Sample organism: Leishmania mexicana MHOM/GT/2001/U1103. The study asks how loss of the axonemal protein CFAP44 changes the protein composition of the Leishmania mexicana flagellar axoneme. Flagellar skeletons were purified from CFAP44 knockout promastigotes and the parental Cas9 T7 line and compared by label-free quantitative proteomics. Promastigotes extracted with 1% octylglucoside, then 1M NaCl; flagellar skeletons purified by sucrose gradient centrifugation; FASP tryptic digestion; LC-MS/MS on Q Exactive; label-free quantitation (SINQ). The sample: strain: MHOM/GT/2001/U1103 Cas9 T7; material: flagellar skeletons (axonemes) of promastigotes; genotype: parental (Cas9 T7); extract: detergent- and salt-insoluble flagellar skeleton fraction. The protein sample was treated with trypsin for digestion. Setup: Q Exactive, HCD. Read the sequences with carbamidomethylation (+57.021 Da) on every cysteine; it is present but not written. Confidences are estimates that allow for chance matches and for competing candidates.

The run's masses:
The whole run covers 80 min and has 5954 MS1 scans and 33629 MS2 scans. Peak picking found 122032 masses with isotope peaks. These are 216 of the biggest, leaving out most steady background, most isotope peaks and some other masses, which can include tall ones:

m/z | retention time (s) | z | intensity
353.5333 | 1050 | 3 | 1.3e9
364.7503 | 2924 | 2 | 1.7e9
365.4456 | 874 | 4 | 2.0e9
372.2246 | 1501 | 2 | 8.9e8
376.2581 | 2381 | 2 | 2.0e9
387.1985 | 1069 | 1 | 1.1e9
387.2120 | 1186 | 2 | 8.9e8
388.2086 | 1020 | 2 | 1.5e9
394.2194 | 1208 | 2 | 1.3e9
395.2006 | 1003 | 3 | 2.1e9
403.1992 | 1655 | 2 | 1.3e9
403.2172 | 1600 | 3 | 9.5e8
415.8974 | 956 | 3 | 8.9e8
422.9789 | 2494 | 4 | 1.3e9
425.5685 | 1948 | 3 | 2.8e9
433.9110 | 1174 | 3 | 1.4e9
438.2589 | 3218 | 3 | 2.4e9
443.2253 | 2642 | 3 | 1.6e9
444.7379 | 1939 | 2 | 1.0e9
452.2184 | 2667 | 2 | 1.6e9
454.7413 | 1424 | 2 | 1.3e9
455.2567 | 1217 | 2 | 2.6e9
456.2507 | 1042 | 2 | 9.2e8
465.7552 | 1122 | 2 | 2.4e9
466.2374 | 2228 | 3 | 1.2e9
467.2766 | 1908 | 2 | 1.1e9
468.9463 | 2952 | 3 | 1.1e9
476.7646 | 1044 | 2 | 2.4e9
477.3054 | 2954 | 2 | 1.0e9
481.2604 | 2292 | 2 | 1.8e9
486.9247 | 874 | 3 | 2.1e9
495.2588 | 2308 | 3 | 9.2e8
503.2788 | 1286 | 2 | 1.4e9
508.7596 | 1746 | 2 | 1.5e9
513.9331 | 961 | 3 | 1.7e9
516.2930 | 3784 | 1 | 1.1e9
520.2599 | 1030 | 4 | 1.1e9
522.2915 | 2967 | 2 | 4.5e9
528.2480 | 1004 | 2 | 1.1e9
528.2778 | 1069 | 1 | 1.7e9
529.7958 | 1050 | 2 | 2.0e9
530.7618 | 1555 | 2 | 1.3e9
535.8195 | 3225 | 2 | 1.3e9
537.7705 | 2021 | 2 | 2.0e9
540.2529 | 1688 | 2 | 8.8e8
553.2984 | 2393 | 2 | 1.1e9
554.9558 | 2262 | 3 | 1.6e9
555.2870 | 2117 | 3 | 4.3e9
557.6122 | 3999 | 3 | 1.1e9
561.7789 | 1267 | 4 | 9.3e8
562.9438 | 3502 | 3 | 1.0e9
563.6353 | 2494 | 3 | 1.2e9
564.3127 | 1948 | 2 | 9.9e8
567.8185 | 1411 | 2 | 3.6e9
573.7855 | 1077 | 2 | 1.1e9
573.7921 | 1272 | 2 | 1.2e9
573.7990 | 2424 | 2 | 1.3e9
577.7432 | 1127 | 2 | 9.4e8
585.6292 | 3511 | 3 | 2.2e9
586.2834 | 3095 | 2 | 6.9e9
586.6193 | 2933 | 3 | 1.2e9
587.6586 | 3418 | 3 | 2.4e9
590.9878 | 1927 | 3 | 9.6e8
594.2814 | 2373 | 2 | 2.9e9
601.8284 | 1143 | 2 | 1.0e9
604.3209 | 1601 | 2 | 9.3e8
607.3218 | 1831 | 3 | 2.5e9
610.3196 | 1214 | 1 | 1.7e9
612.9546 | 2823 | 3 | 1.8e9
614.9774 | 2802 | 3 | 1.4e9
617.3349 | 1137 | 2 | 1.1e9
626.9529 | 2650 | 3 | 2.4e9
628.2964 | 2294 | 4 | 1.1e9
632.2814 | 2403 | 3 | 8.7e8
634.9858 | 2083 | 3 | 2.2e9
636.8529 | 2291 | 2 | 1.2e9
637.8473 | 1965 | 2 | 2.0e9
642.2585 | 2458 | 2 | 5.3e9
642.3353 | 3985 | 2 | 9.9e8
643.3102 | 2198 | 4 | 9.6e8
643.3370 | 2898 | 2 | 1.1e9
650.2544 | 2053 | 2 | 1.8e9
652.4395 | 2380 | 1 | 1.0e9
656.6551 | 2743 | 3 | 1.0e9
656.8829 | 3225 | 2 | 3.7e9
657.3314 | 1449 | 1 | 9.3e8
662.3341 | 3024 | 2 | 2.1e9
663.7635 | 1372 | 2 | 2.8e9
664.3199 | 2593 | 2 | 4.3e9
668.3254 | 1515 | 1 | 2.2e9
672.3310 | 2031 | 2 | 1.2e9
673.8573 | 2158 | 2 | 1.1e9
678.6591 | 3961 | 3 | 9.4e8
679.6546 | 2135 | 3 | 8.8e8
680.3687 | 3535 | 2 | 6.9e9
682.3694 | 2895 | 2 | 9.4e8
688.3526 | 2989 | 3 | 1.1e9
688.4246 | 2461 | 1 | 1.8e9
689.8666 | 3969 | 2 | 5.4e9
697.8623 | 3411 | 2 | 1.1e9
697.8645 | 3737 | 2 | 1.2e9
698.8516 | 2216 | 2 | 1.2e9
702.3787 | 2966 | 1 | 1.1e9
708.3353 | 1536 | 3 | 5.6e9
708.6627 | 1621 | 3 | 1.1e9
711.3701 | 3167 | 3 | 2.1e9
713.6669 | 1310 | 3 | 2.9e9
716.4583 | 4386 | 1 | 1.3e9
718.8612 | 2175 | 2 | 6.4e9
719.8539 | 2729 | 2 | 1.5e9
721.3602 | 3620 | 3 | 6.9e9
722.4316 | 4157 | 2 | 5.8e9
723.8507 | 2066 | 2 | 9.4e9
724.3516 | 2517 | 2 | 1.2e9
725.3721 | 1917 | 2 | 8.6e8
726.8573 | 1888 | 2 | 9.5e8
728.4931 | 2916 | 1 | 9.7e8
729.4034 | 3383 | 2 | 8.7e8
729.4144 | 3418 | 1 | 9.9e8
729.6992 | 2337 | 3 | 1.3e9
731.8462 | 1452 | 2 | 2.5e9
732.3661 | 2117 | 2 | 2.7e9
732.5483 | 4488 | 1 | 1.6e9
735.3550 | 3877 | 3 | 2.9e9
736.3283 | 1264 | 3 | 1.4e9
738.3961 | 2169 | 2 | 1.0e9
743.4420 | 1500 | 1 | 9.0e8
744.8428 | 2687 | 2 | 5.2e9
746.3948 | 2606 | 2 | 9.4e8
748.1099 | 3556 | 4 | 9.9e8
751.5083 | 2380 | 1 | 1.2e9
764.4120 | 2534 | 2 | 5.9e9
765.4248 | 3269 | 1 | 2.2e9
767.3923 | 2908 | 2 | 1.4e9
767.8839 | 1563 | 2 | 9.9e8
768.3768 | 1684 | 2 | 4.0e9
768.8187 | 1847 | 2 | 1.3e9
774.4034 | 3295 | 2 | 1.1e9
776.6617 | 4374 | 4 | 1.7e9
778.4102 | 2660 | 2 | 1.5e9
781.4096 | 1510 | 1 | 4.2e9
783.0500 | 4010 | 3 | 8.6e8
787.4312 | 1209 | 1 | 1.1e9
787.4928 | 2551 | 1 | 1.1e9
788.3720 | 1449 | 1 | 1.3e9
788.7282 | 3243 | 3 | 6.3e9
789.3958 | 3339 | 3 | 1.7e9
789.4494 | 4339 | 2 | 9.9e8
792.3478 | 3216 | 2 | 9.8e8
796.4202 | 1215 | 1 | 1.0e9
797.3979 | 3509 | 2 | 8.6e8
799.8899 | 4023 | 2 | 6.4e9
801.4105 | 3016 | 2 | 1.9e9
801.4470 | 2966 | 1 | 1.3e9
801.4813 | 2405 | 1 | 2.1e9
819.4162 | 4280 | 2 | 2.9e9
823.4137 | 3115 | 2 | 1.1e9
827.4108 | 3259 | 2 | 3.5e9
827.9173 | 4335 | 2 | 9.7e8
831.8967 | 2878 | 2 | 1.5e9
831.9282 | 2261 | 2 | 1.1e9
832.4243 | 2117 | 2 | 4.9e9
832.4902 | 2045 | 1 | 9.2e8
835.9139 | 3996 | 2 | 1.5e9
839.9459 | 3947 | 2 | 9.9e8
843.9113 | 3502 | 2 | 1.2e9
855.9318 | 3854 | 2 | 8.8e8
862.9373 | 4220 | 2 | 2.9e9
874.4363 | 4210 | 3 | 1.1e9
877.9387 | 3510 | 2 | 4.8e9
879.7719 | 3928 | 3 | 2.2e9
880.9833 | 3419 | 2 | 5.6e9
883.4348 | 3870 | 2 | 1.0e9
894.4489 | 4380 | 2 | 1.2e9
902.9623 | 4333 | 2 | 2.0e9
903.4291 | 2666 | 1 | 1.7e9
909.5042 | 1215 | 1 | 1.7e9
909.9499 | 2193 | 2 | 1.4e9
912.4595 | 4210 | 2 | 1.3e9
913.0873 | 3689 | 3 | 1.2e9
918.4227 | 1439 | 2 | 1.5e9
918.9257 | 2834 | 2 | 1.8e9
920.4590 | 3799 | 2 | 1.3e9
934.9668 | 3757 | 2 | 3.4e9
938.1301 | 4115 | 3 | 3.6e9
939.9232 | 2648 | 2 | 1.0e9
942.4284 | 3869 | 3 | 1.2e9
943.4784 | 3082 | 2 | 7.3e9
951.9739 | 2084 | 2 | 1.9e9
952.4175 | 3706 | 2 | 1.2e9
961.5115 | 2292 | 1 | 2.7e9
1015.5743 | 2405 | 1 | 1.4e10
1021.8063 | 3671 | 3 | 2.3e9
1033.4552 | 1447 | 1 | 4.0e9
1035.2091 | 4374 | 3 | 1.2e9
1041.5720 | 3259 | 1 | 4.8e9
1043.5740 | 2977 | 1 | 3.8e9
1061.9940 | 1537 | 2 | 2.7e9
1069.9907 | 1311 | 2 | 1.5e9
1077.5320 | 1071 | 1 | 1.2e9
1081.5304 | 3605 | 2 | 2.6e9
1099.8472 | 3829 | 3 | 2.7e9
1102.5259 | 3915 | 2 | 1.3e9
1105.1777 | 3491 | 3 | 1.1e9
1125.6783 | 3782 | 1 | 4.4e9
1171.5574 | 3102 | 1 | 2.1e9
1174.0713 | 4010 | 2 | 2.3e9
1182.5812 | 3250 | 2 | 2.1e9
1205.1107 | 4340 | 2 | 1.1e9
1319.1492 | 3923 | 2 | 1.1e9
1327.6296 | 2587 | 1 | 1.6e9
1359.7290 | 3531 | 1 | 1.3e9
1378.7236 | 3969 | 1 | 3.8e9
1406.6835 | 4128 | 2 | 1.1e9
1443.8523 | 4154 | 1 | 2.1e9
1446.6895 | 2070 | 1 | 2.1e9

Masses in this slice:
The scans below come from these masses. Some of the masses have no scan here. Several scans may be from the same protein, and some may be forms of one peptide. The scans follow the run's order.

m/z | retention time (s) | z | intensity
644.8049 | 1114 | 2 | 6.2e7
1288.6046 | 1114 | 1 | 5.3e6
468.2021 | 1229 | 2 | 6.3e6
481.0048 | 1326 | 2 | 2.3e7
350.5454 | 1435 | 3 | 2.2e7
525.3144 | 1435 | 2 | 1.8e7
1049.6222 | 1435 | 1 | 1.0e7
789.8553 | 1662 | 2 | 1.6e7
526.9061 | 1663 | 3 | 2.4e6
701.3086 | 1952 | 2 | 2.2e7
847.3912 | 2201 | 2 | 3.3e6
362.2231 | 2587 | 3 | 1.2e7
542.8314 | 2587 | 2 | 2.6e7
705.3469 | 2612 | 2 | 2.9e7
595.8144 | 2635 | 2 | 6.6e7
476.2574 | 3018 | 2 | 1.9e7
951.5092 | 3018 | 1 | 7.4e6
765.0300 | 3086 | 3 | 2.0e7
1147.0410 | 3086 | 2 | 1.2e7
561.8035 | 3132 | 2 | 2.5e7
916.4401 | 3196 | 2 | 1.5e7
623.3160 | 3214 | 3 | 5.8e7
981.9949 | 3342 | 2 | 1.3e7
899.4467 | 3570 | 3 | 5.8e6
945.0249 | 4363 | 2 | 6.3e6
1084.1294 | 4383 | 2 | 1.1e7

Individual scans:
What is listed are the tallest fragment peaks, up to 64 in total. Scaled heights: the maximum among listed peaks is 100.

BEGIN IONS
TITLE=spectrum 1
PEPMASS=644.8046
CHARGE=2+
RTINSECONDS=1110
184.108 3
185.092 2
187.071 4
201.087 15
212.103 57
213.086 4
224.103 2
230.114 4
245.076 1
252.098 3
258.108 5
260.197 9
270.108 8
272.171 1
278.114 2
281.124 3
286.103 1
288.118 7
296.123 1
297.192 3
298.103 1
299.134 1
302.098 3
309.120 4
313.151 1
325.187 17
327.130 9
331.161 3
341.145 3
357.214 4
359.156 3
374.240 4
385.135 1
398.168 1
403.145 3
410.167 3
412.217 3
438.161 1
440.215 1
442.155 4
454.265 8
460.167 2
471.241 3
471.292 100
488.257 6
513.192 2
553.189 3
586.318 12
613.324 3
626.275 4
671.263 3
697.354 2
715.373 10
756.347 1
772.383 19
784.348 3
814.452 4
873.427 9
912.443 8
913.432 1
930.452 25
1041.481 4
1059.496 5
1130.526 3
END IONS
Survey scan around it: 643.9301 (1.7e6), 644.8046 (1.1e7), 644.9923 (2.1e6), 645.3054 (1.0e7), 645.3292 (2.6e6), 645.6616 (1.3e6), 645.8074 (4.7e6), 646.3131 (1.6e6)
Interpretation: ASAEGTGEDPNIK
Assignment confidence: 99%
Other contenders: n/a
Identified fragments: 185.092 internal DP-CO, 187.071 internal EG, 201.087 internal AE, 212.103 b3-H2O, 213.086 internal DP, 230.114 b3, 245.076 internal ED, 258.108 internal AEG, 260.197 y2, 270.108 internal SAE-H2O, 288.118 internal SAE, 302.098 internal GED, 325.187 internal PNI, 327.130 internal DPN, 331.161 a4, 341.145 b4-H2O, 357.214 y3-NH3, 359.156 b4, 374.240 y3, 398.168 b5-H2O, 403.145 internal TGED, 440.215 internal DPNI, 454.265 y4-NH3, 471.292 y4, 586.318 y5, 697.354 y6-H2O, 772.383 y7, 873.427 y8, 912.443 y9-H2O, 913.432 y9-NH3, 930.452 y9, 1041.481 y10-H2O, 1059.496 y10, 1130.526 y11

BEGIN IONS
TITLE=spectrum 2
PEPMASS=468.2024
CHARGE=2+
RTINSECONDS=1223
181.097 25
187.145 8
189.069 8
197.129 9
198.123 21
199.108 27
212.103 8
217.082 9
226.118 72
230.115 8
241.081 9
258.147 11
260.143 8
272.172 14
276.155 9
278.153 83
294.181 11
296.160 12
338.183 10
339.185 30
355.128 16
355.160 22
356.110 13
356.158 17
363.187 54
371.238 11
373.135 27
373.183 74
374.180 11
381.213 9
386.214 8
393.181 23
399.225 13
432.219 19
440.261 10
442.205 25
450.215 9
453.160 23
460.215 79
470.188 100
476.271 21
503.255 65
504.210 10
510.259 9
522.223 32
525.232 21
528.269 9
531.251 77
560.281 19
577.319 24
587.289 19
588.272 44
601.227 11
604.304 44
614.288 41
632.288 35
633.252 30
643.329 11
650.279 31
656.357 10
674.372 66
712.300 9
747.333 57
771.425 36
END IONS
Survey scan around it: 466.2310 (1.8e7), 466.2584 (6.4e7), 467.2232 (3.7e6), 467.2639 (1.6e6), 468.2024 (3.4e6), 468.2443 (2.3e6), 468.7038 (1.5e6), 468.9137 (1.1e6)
Interpretation: GMPQEDMK
Assignment confidence: 99%
Other contenders: n/a
Identified fragments: 189.069 b2, 260.143 y2-H2O, 278.153 y2, 393.181 y3, 504.210 y4-H2O, 522.223 y4, 633.252 y5-NH3, 650.279 y5, 747.333 y6

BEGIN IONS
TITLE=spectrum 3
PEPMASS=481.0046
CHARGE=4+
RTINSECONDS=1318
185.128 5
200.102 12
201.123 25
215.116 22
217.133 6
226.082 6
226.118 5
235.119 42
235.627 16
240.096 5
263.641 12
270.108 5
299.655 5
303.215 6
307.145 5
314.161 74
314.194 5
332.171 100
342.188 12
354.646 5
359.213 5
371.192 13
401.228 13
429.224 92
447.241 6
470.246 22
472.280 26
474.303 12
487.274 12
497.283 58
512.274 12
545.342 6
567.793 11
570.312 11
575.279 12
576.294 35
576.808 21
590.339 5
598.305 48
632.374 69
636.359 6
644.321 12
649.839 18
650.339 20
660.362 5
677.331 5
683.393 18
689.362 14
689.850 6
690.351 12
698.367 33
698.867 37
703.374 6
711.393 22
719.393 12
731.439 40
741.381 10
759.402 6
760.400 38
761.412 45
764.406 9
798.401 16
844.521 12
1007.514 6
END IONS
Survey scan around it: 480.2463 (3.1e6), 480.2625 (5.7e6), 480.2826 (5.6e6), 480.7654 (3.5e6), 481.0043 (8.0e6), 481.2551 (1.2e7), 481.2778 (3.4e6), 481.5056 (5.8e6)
Interpretation: unknown

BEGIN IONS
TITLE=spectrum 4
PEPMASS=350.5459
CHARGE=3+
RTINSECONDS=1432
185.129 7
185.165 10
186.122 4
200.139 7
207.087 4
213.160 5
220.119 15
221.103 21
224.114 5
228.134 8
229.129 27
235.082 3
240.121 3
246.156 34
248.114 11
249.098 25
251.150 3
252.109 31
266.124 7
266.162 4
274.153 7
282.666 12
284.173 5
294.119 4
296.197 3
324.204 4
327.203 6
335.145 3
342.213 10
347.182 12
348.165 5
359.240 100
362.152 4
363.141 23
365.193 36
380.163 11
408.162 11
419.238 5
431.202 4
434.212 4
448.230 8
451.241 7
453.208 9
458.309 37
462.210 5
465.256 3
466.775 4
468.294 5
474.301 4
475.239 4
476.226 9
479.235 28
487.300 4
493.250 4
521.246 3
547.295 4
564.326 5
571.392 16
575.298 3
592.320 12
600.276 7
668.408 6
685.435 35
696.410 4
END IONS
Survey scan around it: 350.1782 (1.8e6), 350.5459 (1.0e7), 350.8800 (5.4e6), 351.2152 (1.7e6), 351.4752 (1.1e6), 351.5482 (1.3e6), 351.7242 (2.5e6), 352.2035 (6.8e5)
Interpretation: VQHNLVIAR
Assignment confidence: 99%
Other contenders: n/a
Identified fragments: 185.129 internal IA, 185.165 internal LV-CO, 200.139 a2, 213.160 internal LV, 224.114 internal HN-CO, 228.134 b2, 229.129 y2-NH3, 240.121 b4 2+, 246.156 y2, 252.109 internal HN, 266.124 internal QH, 327.203 internal NLV, 342.213 y3-NH3, 347.182 b3-H2O, 348.165 b3-NH3, 359.240 y3, 365.193 b3, 451.241 a4, 458.309 y4, 462.210 b4-NH3, 479.235 b4, 493.250 internal QHNL, 564.326 a5, 571.392 y5, 575.298 b5-NH3, 592.320 b5, 668.408 y6-NH3, 685.435 y6

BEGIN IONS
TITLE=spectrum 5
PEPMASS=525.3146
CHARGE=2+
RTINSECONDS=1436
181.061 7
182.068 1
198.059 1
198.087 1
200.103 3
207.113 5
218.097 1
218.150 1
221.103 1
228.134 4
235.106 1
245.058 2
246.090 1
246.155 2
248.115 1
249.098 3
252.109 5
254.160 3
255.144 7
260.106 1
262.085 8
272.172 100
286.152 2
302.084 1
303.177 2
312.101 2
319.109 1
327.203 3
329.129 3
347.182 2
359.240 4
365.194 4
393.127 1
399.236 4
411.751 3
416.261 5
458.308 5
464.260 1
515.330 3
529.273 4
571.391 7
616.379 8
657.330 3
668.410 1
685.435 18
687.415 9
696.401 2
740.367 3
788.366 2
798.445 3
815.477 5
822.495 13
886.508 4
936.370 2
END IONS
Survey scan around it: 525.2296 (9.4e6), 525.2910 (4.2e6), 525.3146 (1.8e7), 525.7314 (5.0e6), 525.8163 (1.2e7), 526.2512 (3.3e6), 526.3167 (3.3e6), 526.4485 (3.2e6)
The same neutral mass as scan 4, at another charge and at about the same time. Shared peaks include that scan's b2, b3, y2, y3, y4, y5 and y6.
Interpretation: VQHNLVIAR
Assignment confidence: 99%
Other contenders: n/a
Identified fragments: 228.134 b2, 246.155 y2, 327.203 internal NLV, 347.182 b3-H2O, 359.240 y3, 365.194 b3, 411.751 y7 2+, 458.308 y4, 464.260 internal HNLV, 571.391 y5, 668.410 y6-NH3, 685.435 y6, 822.495 y7

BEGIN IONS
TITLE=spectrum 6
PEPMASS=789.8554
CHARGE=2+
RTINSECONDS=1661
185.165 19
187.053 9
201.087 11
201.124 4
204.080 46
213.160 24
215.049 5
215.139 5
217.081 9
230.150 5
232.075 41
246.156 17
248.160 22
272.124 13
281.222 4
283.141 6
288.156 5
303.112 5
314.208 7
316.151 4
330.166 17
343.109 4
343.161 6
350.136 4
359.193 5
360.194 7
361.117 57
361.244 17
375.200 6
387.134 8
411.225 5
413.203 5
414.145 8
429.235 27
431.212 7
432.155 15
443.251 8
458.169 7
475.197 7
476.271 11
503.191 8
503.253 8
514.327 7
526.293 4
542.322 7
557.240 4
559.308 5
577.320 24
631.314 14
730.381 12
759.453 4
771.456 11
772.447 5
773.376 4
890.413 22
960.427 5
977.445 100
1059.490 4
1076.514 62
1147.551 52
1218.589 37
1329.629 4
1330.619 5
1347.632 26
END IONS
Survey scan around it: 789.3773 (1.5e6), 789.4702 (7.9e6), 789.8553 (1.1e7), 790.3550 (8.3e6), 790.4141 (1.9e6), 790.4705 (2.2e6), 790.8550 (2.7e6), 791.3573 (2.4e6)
Interpretation: CAEAAVSCVQQEAR
Assignment confidence: 99%
Other contenders: n/a
Identified fragments: 201.087 internal AE, 204.080 a2, 232.075 b2, 246.156 y2, 272.124 internal AEA, 343.109 b3-H2O, 343.161 internal AEAA, 361.117 b3, 375.200 y3, 414.145 b4-H2O, 432.155 b4, 475.197 a5, 503.191 b5, 503.253 y4, 631.314 y5, 730.381 y6, 890.413 y7, 960.427 y8-NH3, 977.445 y8, 1059.490 y9-NH3, 1076.514 y9, 1147.551 y10, 1218.589 y11, 1329.629 y12-H2O, 1347.632 y12

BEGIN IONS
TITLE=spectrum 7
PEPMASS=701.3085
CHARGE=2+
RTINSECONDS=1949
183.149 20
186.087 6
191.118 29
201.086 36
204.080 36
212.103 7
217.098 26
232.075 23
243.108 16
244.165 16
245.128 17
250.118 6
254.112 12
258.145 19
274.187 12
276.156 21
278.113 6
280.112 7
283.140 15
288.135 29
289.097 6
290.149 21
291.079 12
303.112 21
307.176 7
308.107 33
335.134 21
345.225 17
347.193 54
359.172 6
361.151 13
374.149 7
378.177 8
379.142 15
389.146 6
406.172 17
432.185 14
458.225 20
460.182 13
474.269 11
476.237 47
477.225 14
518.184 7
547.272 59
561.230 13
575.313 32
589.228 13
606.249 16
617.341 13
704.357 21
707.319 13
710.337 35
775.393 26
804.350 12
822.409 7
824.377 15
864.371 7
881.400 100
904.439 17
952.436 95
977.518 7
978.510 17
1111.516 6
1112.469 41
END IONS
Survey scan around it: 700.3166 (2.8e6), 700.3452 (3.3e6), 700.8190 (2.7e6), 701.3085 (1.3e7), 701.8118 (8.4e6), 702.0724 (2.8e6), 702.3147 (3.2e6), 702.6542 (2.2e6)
Interpretation: AAFCAGNYAEAEK
Assignment confidence: 99%
Other contenders: n/a
Identified fragments: 201.086 internal AE, 204.080 internal CA-CO, 232.075 internal CA, 243.108 internal AGN, 250.118 internal NY-CO, 258.145 y2-H2O, 276.156 y2, 278.113 internal NY, 280.112 internal FC-CO, 289.097 internal CAG, 290.149 b3, 308.107 internal FC, 335.134 internal GNY, 347.193 y3, 379.142 internal AFC, 406.172 internal AGNY, 458.225 y4-H2O, 476.237 y4, 547.272 y5, 710.337 y6, 824.377 y7, 864.371 y8-NH3, 881.400 y8, 952.436 y9, 1112.469 y10

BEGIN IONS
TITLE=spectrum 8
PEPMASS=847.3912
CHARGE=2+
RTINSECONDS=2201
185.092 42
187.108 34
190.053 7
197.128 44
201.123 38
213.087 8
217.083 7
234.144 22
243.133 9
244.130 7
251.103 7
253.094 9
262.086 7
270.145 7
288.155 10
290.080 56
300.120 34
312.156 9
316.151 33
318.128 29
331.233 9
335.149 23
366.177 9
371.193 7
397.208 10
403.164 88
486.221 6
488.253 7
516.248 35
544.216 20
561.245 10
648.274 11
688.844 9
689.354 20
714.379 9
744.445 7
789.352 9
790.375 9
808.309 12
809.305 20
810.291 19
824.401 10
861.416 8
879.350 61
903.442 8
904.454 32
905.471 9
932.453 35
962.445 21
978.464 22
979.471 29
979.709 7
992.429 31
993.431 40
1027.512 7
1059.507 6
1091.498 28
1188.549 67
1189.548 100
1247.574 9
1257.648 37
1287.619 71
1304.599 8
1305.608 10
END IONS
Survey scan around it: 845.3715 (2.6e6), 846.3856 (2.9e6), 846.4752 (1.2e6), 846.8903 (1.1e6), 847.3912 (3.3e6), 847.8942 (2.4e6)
Interpretation: no reliable match
Part of the spectrum fits: SVTTDPVIACSPECR [z=2] - 187.108 b2, 288.155 b3, 335.149 y2, 561.245 y4, 648.274 y5, 808.309 y6, 879.350 y7, 992.429 y8, 1091.498 y9, 1188.549 y10

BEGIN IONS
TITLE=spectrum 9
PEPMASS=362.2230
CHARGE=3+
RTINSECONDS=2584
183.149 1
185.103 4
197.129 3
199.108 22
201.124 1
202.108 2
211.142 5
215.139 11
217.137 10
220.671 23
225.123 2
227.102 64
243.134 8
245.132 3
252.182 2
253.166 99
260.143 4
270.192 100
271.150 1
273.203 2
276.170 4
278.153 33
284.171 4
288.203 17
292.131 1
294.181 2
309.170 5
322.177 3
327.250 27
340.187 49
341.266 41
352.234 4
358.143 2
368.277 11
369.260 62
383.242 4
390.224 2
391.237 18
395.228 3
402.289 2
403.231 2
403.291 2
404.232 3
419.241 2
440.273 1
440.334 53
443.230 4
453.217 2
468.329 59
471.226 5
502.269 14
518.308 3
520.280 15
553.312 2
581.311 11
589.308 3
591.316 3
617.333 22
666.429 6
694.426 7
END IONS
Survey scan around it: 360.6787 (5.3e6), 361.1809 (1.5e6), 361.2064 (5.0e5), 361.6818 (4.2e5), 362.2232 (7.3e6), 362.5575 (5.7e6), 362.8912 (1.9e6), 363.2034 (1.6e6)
Interpretation: LRVVPELMK
Assignment confidence: 99%
Other contenders: n/a
Identified fragments: 197.129 internal VP, 199.108 internal PE-CO, 215.139 internal EL-CO, 217.137 internal LM-CO, 225.123 internal EL-H2O, 227.102 internal PE, 243.134 internal EL, 245.132 internal LM, 252.182 b2-H2O, 253.166 b2-NH3, 260.143 y2-H2O, 270.192 b2, 278.153 y2, 309.170 y5 2+, 322.177 internal PEL-H2O, 340.187 internal PEL, 341.266 a3, 352.234 b3-NH3, 369.260 b3, 391.237 y3, 440.334 a4, 468.329 b4, 471.226 internal PELM, 502.269 y4-H2O, 520.280 y4, 617.333 y5, 666.429 a6, 694.426 b6

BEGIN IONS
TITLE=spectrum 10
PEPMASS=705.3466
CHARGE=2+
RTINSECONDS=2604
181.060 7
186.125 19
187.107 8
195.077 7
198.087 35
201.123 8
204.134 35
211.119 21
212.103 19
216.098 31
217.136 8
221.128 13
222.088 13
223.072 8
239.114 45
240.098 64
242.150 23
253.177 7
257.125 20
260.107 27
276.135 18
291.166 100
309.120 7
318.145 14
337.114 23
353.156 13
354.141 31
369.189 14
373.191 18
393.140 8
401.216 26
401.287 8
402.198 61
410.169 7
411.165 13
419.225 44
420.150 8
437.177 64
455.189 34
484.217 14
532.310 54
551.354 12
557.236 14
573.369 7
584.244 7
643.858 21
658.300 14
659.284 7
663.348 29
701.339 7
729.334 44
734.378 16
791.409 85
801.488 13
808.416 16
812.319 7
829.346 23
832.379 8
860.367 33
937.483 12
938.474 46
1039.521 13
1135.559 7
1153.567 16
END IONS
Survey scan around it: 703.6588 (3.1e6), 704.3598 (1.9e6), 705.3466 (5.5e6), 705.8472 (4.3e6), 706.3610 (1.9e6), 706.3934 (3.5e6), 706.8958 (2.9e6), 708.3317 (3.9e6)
Interpretation: QQNTFGAMLQSGK
Assignment confidence: 99%
Other contenders: n/a
Identified fragments: 186.125 y2-H2O, 187.107 y2-NH3, 198.087 internal NT-H2O, 204.134 y2, 216.098 internal NT, 239.114 b2-H2O, 240.098 b2-NH3, 242.150 internal LQ, 257.125 b2, 260.107 internal GAM, 276.135 internal FGA, 291.166 y3, 353.156 b3-H2O, 354.141 b3-NH3, 373.191 internal MLQ, 401.216 y4-H2O, 402.198 y4-NH3, 419.225 y4, 455.189 b4-NH3, 532.310 y5, 658.300 b6-H2O, 659.284 b6-NH3, 663.348 y6, 729.334 b7-H2O, 734.378 y7, 791.409 y8, 860.367 b8-H2O, 938.474 y9, 1039.521 y10, 1135.559 y11-H2O, 1153.567 y11

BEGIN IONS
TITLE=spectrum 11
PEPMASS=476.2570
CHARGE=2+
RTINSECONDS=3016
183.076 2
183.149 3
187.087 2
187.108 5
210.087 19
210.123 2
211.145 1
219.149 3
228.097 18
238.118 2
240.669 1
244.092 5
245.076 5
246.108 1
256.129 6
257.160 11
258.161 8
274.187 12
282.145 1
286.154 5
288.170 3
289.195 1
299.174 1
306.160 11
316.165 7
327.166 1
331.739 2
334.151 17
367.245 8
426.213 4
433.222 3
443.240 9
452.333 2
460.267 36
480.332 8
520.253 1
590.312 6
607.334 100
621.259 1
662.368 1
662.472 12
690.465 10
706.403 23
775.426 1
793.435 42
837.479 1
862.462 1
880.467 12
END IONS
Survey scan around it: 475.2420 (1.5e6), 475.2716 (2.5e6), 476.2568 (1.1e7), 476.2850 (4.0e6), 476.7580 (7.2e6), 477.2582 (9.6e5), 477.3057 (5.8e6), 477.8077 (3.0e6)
Interpretation: ASSVFWVR
Assignment confidence: 99%
Other contenders: n/a
Identified fragments: 187.108 internal SV, 228.097 b3-H2O, 246.108 b3, 257.160 y2-NH3, 258.161 internal WV-CO, 274.187 y2, 286.154 internal WV, 327.166 b4-H2O, 433.222 internal VFW, 443.240 y3-NH3, 460.267 y3, 520.253 internal SVFW, 590.312 y4-NH3, 607.334 y4, 706.403 y5, 775.426 y6-H2O, 793.435 y6, 862.462 y7-H2O, 880.467 y7

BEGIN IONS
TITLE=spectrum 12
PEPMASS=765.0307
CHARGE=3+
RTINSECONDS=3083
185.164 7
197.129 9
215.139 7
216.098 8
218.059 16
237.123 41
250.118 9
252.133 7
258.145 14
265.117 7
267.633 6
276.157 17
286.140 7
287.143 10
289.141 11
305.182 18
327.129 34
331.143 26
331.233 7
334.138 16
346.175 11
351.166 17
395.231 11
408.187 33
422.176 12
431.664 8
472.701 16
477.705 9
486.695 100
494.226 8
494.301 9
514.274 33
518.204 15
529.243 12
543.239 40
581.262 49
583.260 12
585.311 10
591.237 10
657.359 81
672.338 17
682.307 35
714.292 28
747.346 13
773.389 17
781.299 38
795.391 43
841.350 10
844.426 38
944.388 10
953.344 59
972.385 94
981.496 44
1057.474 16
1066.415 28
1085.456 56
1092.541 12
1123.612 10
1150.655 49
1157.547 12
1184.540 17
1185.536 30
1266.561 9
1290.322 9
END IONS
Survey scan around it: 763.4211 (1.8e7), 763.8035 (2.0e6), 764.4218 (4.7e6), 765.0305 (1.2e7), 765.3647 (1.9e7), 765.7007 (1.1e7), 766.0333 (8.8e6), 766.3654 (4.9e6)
Interpretation: MSSRHDEELVQSVLTSSMEK
Assignment confidence: 99%
Other contenders: n/a
Identified fragments: 258.145 y2-H2O, 276.157 y2, 422.176 b7 2+, 486.695 b8 2+, 494.226 y4, 543.239 b9 2+, 581.262 y5, 682.307 y6, 714.292 b6, 795.391 y7, 944.388 a8, 972.385 b8, 981.496 y9, 1057.474 a9, 1085.456 b9, 1092.541 y10-NH3, 1184.540 b10

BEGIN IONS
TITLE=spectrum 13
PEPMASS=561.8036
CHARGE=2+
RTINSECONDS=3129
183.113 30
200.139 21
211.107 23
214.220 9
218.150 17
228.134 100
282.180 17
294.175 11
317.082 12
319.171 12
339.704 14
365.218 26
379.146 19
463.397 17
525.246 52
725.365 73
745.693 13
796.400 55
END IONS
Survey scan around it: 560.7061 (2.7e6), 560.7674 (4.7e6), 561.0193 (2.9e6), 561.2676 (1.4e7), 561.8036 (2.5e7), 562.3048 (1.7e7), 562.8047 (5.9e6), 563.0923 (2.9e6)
Interpretation: LNVASLCFAK
Assignment confidence: 99%
Other contenders: n/a
Identified fragments: 200.139 a2, 211.107 b2-NH3, 218.150 y2, 228.134 b2, 365.218 y3, 379.146 internal CFA, 525.246 y4, 725.365 y6, 796.400 y7

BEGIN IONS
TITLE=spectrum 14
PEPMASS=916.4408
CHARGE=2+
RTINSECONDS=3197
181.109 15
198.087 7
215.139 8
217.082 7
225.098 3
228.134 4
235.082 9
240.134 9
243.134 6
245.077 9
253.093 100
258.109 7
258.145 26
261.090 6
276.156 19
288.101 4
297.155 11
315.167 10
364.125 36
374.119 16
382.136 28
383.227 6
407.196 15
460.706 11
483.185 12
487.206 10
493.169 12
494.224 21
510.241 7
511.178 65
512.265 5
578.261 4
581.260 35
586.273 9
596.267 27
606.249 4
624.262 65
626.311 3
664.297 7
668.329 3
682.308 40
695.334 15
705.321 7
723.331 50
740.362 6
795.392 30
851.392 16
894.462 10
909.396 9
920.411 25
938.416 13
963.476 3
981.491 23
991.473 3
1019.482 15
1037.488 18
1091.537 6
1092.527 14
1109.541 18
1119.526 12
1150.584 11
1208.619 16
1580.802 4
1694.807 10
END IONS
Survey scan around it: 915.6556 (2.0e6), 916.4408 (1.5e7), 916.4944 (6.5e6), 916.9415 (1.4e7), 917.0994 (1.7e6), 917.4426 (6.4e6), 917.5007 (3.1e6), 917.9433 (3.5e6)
Relative to scan 12, this peptide measures about 461.20 Da lighter. The peaks in common include that scan's y2, y4, y5, y6, y7 and y9. Moved by the same mass: scan 12's b6 to 253.093 (b2 here), b8 to 511.178 (b4 here), b9 to 624.262 (b5 here), b10 to 723.331 (b6 here).
Interpretation: HDEELVQSVLTSSMEK
Assignment confidence: 99%
Other contenders: n/a
Identified fragments: 215.139 internal LT, 217.082 internal DE-CO, 225.098 a2, 228.134 internal VQ, 235.082 b2-H2O, 243.134 internal EL, 245.077 internal DE, 253.093 b2, 258.145 y2-H2O, 261.090 internal ME, 276.156 y2, 297.155 internal VQS-H2O, 315.167 internal VQS, 364.125 b3-H2O, 374.119 internal DEE, 382.136 b3, 407.196 y3, 460.706 b8-H2O 2+, 483.185 a4, 487.206 internal DEEL, 493.169 b4-H2O, 494.224 y4, 510.241 b9-H2O 2+, 511.178 b4, 581.260 y5, 596.267 a5, 606.249 b5-H2O, 624.262 b5, 626.311 b11 2+, 664.297 y6-H2O, 682.308 y6, 695.334 a6, 705.321 b6-H2O, 723.331 b6, 795.392 y7, 851.392 b7, 894.462 y8, 920.411 b8-H2O, 938.416 b8, 963.476 y9-H2O, 981.491 y9, 1019.482 b9-H2O, 1037.488 b9, 1091.537 y10-H2O, 1092.527 y10-NH3, 1109.541 y10, 1208.619 y11, 1694.807 y15

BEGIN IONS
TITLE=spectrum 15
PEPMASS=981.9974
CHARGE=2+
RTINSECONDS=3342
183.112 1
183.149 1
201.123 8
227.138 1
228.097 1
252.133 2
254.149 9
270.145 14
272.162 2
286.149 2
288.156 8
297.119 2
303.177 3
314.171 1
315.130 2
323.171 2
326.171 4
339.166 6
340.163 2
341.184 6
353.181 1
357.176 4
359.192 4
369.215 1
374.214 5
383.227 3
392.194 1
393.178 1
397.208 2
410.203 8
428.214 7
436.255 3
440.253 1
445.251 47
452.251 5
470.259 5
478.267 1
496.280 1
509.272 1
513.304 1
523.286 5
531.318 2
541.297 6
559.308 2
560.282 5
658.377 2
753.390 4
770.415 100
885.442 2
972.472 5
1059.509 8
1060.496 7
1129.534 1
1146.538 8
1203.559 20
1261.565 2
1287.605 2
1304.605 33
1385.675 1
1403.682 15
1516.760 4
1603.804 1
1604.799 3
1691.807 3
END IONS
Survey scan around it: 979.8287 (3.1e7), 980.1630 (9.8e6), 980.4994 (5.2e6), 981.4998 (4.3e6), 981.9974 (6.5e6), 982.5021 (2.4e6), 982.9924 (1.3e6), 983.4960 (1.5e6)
Interpretation: ASLSSLVTGSSSDPLDAAQR via the M+1 peak
Assignment confidence: 99%
Other contenders: n/a
Identified fragments: 183.112 internal SL-H2O, 201.123 internal SL, 254.149 b3-H2O, 270.145 internal SLS-H2O, 272.162 b3, 286.149 y2-NH3, 288.156 internal SLS, 303.177 y2, 326.171 internal DPL, 341.184 b4-H2O, 359.192 b4, 374.214 y3, 397.208 internal PLDA, 428.214 b5-H2O, 445.251 y4, 541.297 b6-H2O, 559.308 b6, 560.282 y5, 658.377 b7, 753.390 y7-NH3, 770.415 y7, 885.442 y8, 972.472 y9, 1059.509 y10, 1146.538 y11, 1203.559 y12, 1304.605 y13, 1385.675 y14-H2O, 1403.682 y14, 1516.760 y15, 1603.804 y16, 1604.799 y16 M+1

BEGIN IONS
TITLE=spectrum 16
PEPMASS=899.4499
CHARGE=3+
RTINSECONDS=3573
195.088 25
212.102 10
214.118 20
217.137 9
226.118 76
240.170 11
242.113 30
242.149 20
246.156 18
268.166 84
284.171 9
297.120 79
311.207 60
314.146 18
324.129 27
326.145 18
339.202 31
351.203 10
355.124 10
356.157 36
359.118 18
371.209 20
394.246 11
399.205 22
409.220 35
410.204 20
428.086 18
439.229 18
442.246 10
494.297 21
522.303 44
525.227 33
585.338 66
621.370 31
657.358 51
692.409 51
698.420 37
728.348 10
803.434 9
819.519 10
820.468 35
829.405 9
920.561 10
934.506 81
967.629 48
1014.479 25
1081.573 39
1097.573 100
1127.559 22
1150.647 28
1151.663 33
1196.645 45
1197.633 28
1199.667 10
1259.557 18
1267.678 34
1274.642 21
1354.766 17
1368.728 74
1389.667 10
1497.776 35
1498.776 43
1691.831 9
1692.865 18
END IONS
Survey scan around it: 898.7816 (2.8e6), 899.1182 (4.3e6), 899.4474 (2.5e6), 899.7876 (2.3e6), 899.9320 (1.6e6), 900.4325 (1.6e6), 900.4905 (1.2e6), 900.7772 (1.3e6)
Interpretation: APGLMLQYEGHETAVYNQAVLYAR via the M+2 peak
Assignment confidence: 95%
Other contenders: APGLMLQ[Deamidated]YEGHETAVYNQAVLYAR via the M+1 peak [5%]
Either deamidation, or the instrument picked a heavier isotope.
Identified fragments, taking the likeliest candidate: 226.118 b3, 246.156 y2, 268.166 internal PGL, 311.207 a4, 314.146 internal NQA, 324.129 internal EGH, 339.202 b4, 399.205 internal PGLM, 409.220 y3, 522.303 y4, 621.370 y5, 692.409 y6, 803.434 y7-NH3, 820.468 y7, 934.506 y8, 1097.573 y9, 1196.645 y10, 1267.678 y11, 1368.728 y12, 1497.776 y13, 1498.776 y13 M+1

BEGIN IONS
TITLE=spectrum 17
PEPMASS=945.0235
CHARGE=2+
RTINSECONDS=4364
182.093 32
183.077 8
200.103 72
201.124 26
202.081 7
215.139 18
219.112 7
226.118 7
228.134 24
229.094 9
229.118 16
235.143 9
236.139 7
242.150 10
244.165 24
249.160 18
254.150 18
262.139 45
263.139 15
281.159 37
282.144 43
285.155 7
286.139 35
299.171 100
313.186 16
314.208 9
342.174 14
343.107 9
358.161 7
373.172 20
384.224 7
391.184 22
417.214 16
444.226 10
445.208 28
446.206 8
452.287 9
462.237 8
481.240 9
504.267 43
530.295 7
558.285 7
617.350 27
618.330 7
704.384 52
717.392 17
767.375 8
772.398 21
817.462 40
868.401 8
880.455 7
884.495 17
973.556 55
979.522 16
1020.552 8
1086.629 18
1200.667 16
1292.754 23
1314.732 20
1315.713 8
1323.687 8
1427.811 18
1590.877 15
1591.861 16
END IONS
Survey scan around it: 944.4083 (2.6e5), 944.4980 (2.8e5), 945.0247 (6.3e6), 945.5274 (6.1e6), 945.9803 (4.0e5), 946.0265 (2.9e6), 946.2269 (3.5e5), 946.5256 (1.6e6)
Interpretation: QAVYLNNLGVLSLLEDK
Assignment confidence: 99%
Other contenders: n/a
Identified fragments: 182.093 b2-H2O, 183.077 b2-NH3, 200.103 b2, 201.124 internal LS, 228.134 internal LN, 229.094 internal NN, 235.143 internal VY-CO, 262.139 y2, 263.139 internal VY, 281.159 b3-H2O, 282.144 b3-NH3, 285.155 internal NLG, 299.171 b3, 314.208 internal LSL, 342.174 internal LNN, 358.161 internal LED, 373.172 y3-H2O, 384.224 internal NLGV, 391.184 y3, 444.226 b4-H2O, 445.208 b4-NH3, 462.237 b4, 504.267 y4, 558.285 b5-NH3, 617.350 y5, 704.384 y6, 817.462 y7, 973.556 y9, 1086.629 y10, 1200.667 y11, 1314.732 y12, 1427.811 y13, 1590.877 y14

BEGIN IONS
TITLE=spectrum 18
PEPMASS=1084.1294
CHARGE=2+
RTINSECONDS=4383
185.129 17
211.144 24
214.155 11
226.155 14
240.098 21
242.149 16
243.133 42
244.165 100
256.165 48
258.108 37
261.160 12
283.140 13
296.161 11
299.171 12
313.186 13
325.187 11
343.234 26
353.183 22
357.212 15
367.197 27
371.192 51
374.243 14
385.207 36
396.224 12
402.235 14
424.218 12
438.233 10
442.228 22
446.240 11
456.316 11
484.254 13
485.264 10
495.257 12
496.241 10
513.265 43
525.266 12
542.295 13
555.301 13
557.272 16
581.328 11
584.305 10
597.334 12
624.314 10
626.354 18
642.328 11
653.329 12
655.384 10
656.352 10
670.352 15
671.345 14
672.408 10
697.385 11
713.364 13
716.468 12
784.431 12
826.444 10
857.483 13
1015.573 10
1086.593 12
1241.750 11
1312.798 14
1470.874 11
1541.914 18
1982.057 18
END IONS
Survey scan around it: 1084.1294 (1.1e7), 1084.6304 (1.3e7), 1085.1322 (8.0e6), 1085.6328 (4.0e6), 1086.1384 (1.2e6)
Interpretation: AALEQIASAAVQNALFLLVPK
Assignment confidence: 99%
Other contenders: n/a
Identified fragments: 226.155 y2-H2O, 242.149 internal AAV, 244.165 y2, 256.165 b3, 299.171 internal AVQ, 313.186 internal QIA, 343.234 y3, 353.183 internal LEQ-H2O, 357.212 a4, 367.197 b4-H2O, 371.192 internal LEQ, 374.243 internal LFL, 385.207 b4, 442.228 internal ALEQ, 446.240 internal NALF, 456.316 y4, 495.257 b5-H2O, 496.241 b5-NH3, 513.265 b5, 626.354 b6, 697.385 b7, 716.468 y6, 784.431 b8, 1241.750 y11, 1312.798 y12, 1470.874 y14, 1541.914 y15

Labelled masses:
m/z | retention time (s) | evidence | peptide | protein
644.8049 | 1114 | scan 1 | ASAEGTGEDPNIK | CCR4-NOT transcription complex subunit 10 (E9AU45)
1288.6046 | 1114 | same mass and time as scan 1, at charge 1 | ASAEGTGEDPNIK | CCR4-NOT transcription complex subunit 10 (E9AU45)
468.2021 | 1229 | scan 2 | GMPQEDMK | CCR4-NOT transcription complex subunit 10 (E9AU45)
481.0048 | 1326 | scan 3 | unassigned | -
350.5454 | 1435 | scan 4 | VQHNLVIAR | CCR4-NOT transcription complex subunit 10 (E9AU45)
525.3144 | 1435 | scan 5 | VQHNLVIAR | CCR4-NOT transcription complex subunit 10 (E9AU45)
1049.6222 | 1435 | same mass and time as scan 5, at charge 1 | VQHNLVIAR | CCR4-NOT transcription complex subunit 10 (E9AU45)
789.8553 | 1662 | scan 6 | CAEAAVSCVQQEAR | CCR4-NOT transcription complex subunit 10 (E9AU45)
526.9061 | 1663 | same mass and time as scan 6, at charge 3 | CAEAAVSCVQQEAR | CCR4-NOT transcription complex subunit 10 (E9AU45)
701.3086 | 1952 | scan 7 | AAFCAGNYAEAEK | CCR4-NOT transcription complex subunit 10 (E9AU45)
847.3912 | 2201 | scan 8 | unassigned | -
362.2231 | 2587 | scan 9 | LRVVPELMK | CCR4-NOT transcription complex subunit 10 (E9AU45)
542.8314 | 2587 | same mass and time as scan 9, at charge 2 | LRVVPELMK | CCR4-NOT transcription complex subunit 10 (E9AU45)
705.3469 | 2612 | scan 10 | QQNTFGAMLQSGK | CCR4-NOT transcription complex subunit 10 (E9AU45)
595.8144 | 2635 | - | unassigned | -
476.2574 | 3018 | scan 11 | ASSVFWVR | CCR4-NOT transcription complex subunit 10 (E9AU45)
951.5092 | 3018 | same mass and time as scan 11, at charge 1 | ASSVFWVR | CCR4-NOT transcription complex subunit 10 (E9AU45)
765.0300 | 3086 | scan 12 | MSSRHDEELVQSVLTSSMEK | CCR4-NOT transcription complex subunit 10 (E9AU45)
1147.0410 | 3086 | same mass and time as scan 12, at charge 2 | MSSRHDEELVQSVLTSSMEK | CCR4-NOT transcription complex subunit 10 (E9AU45)
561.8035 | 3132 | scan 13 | LNVASLCFAK | CCR4-NOT transcription complex subunit 10 (E9AU45)
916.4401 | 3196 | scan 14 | HDEELVQSVLTSSMEK | CCR4-NOT transcription complex subunit 10 (E9AU45)
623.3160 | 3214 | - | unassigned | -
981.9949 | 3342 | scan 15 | ASLSSLVTGSSSDPLDAAQR via the M+1 peak | CCR4-NOT transcription complex subunit 10 (E9AU45)
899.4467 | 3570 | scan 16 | APGLMLQYEGHETAVYNQAVLYAR via the M+2 peak | CCR4-NOT transcription complex subunit 10 (E9AU45)
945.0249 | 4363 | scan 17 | QAVYLNNLGVLSLLEDK | CCR4-NOT transcription complex subunit 10 (E9AU45)
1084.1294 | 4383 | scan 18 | AALEQIASAAVQNALFLLVPK | CCR4-NOT transcription complex subunit 10 (E9AU45)

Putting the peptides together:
- Scans 1, 2, 4, 5, 6, 7, 9, 10, 11, 12, 13, 14, 15, 16, 17 and 18: 15 peptides of CCR4-NOT transcription complex subunit 10 (LMXM_36_6100, E9AU45). These scans cover residues 14-26, 30-46, 63-99, 146-174, 200-226, 274-295, 305-317, 349-369 and 455-474 of its 557 residues.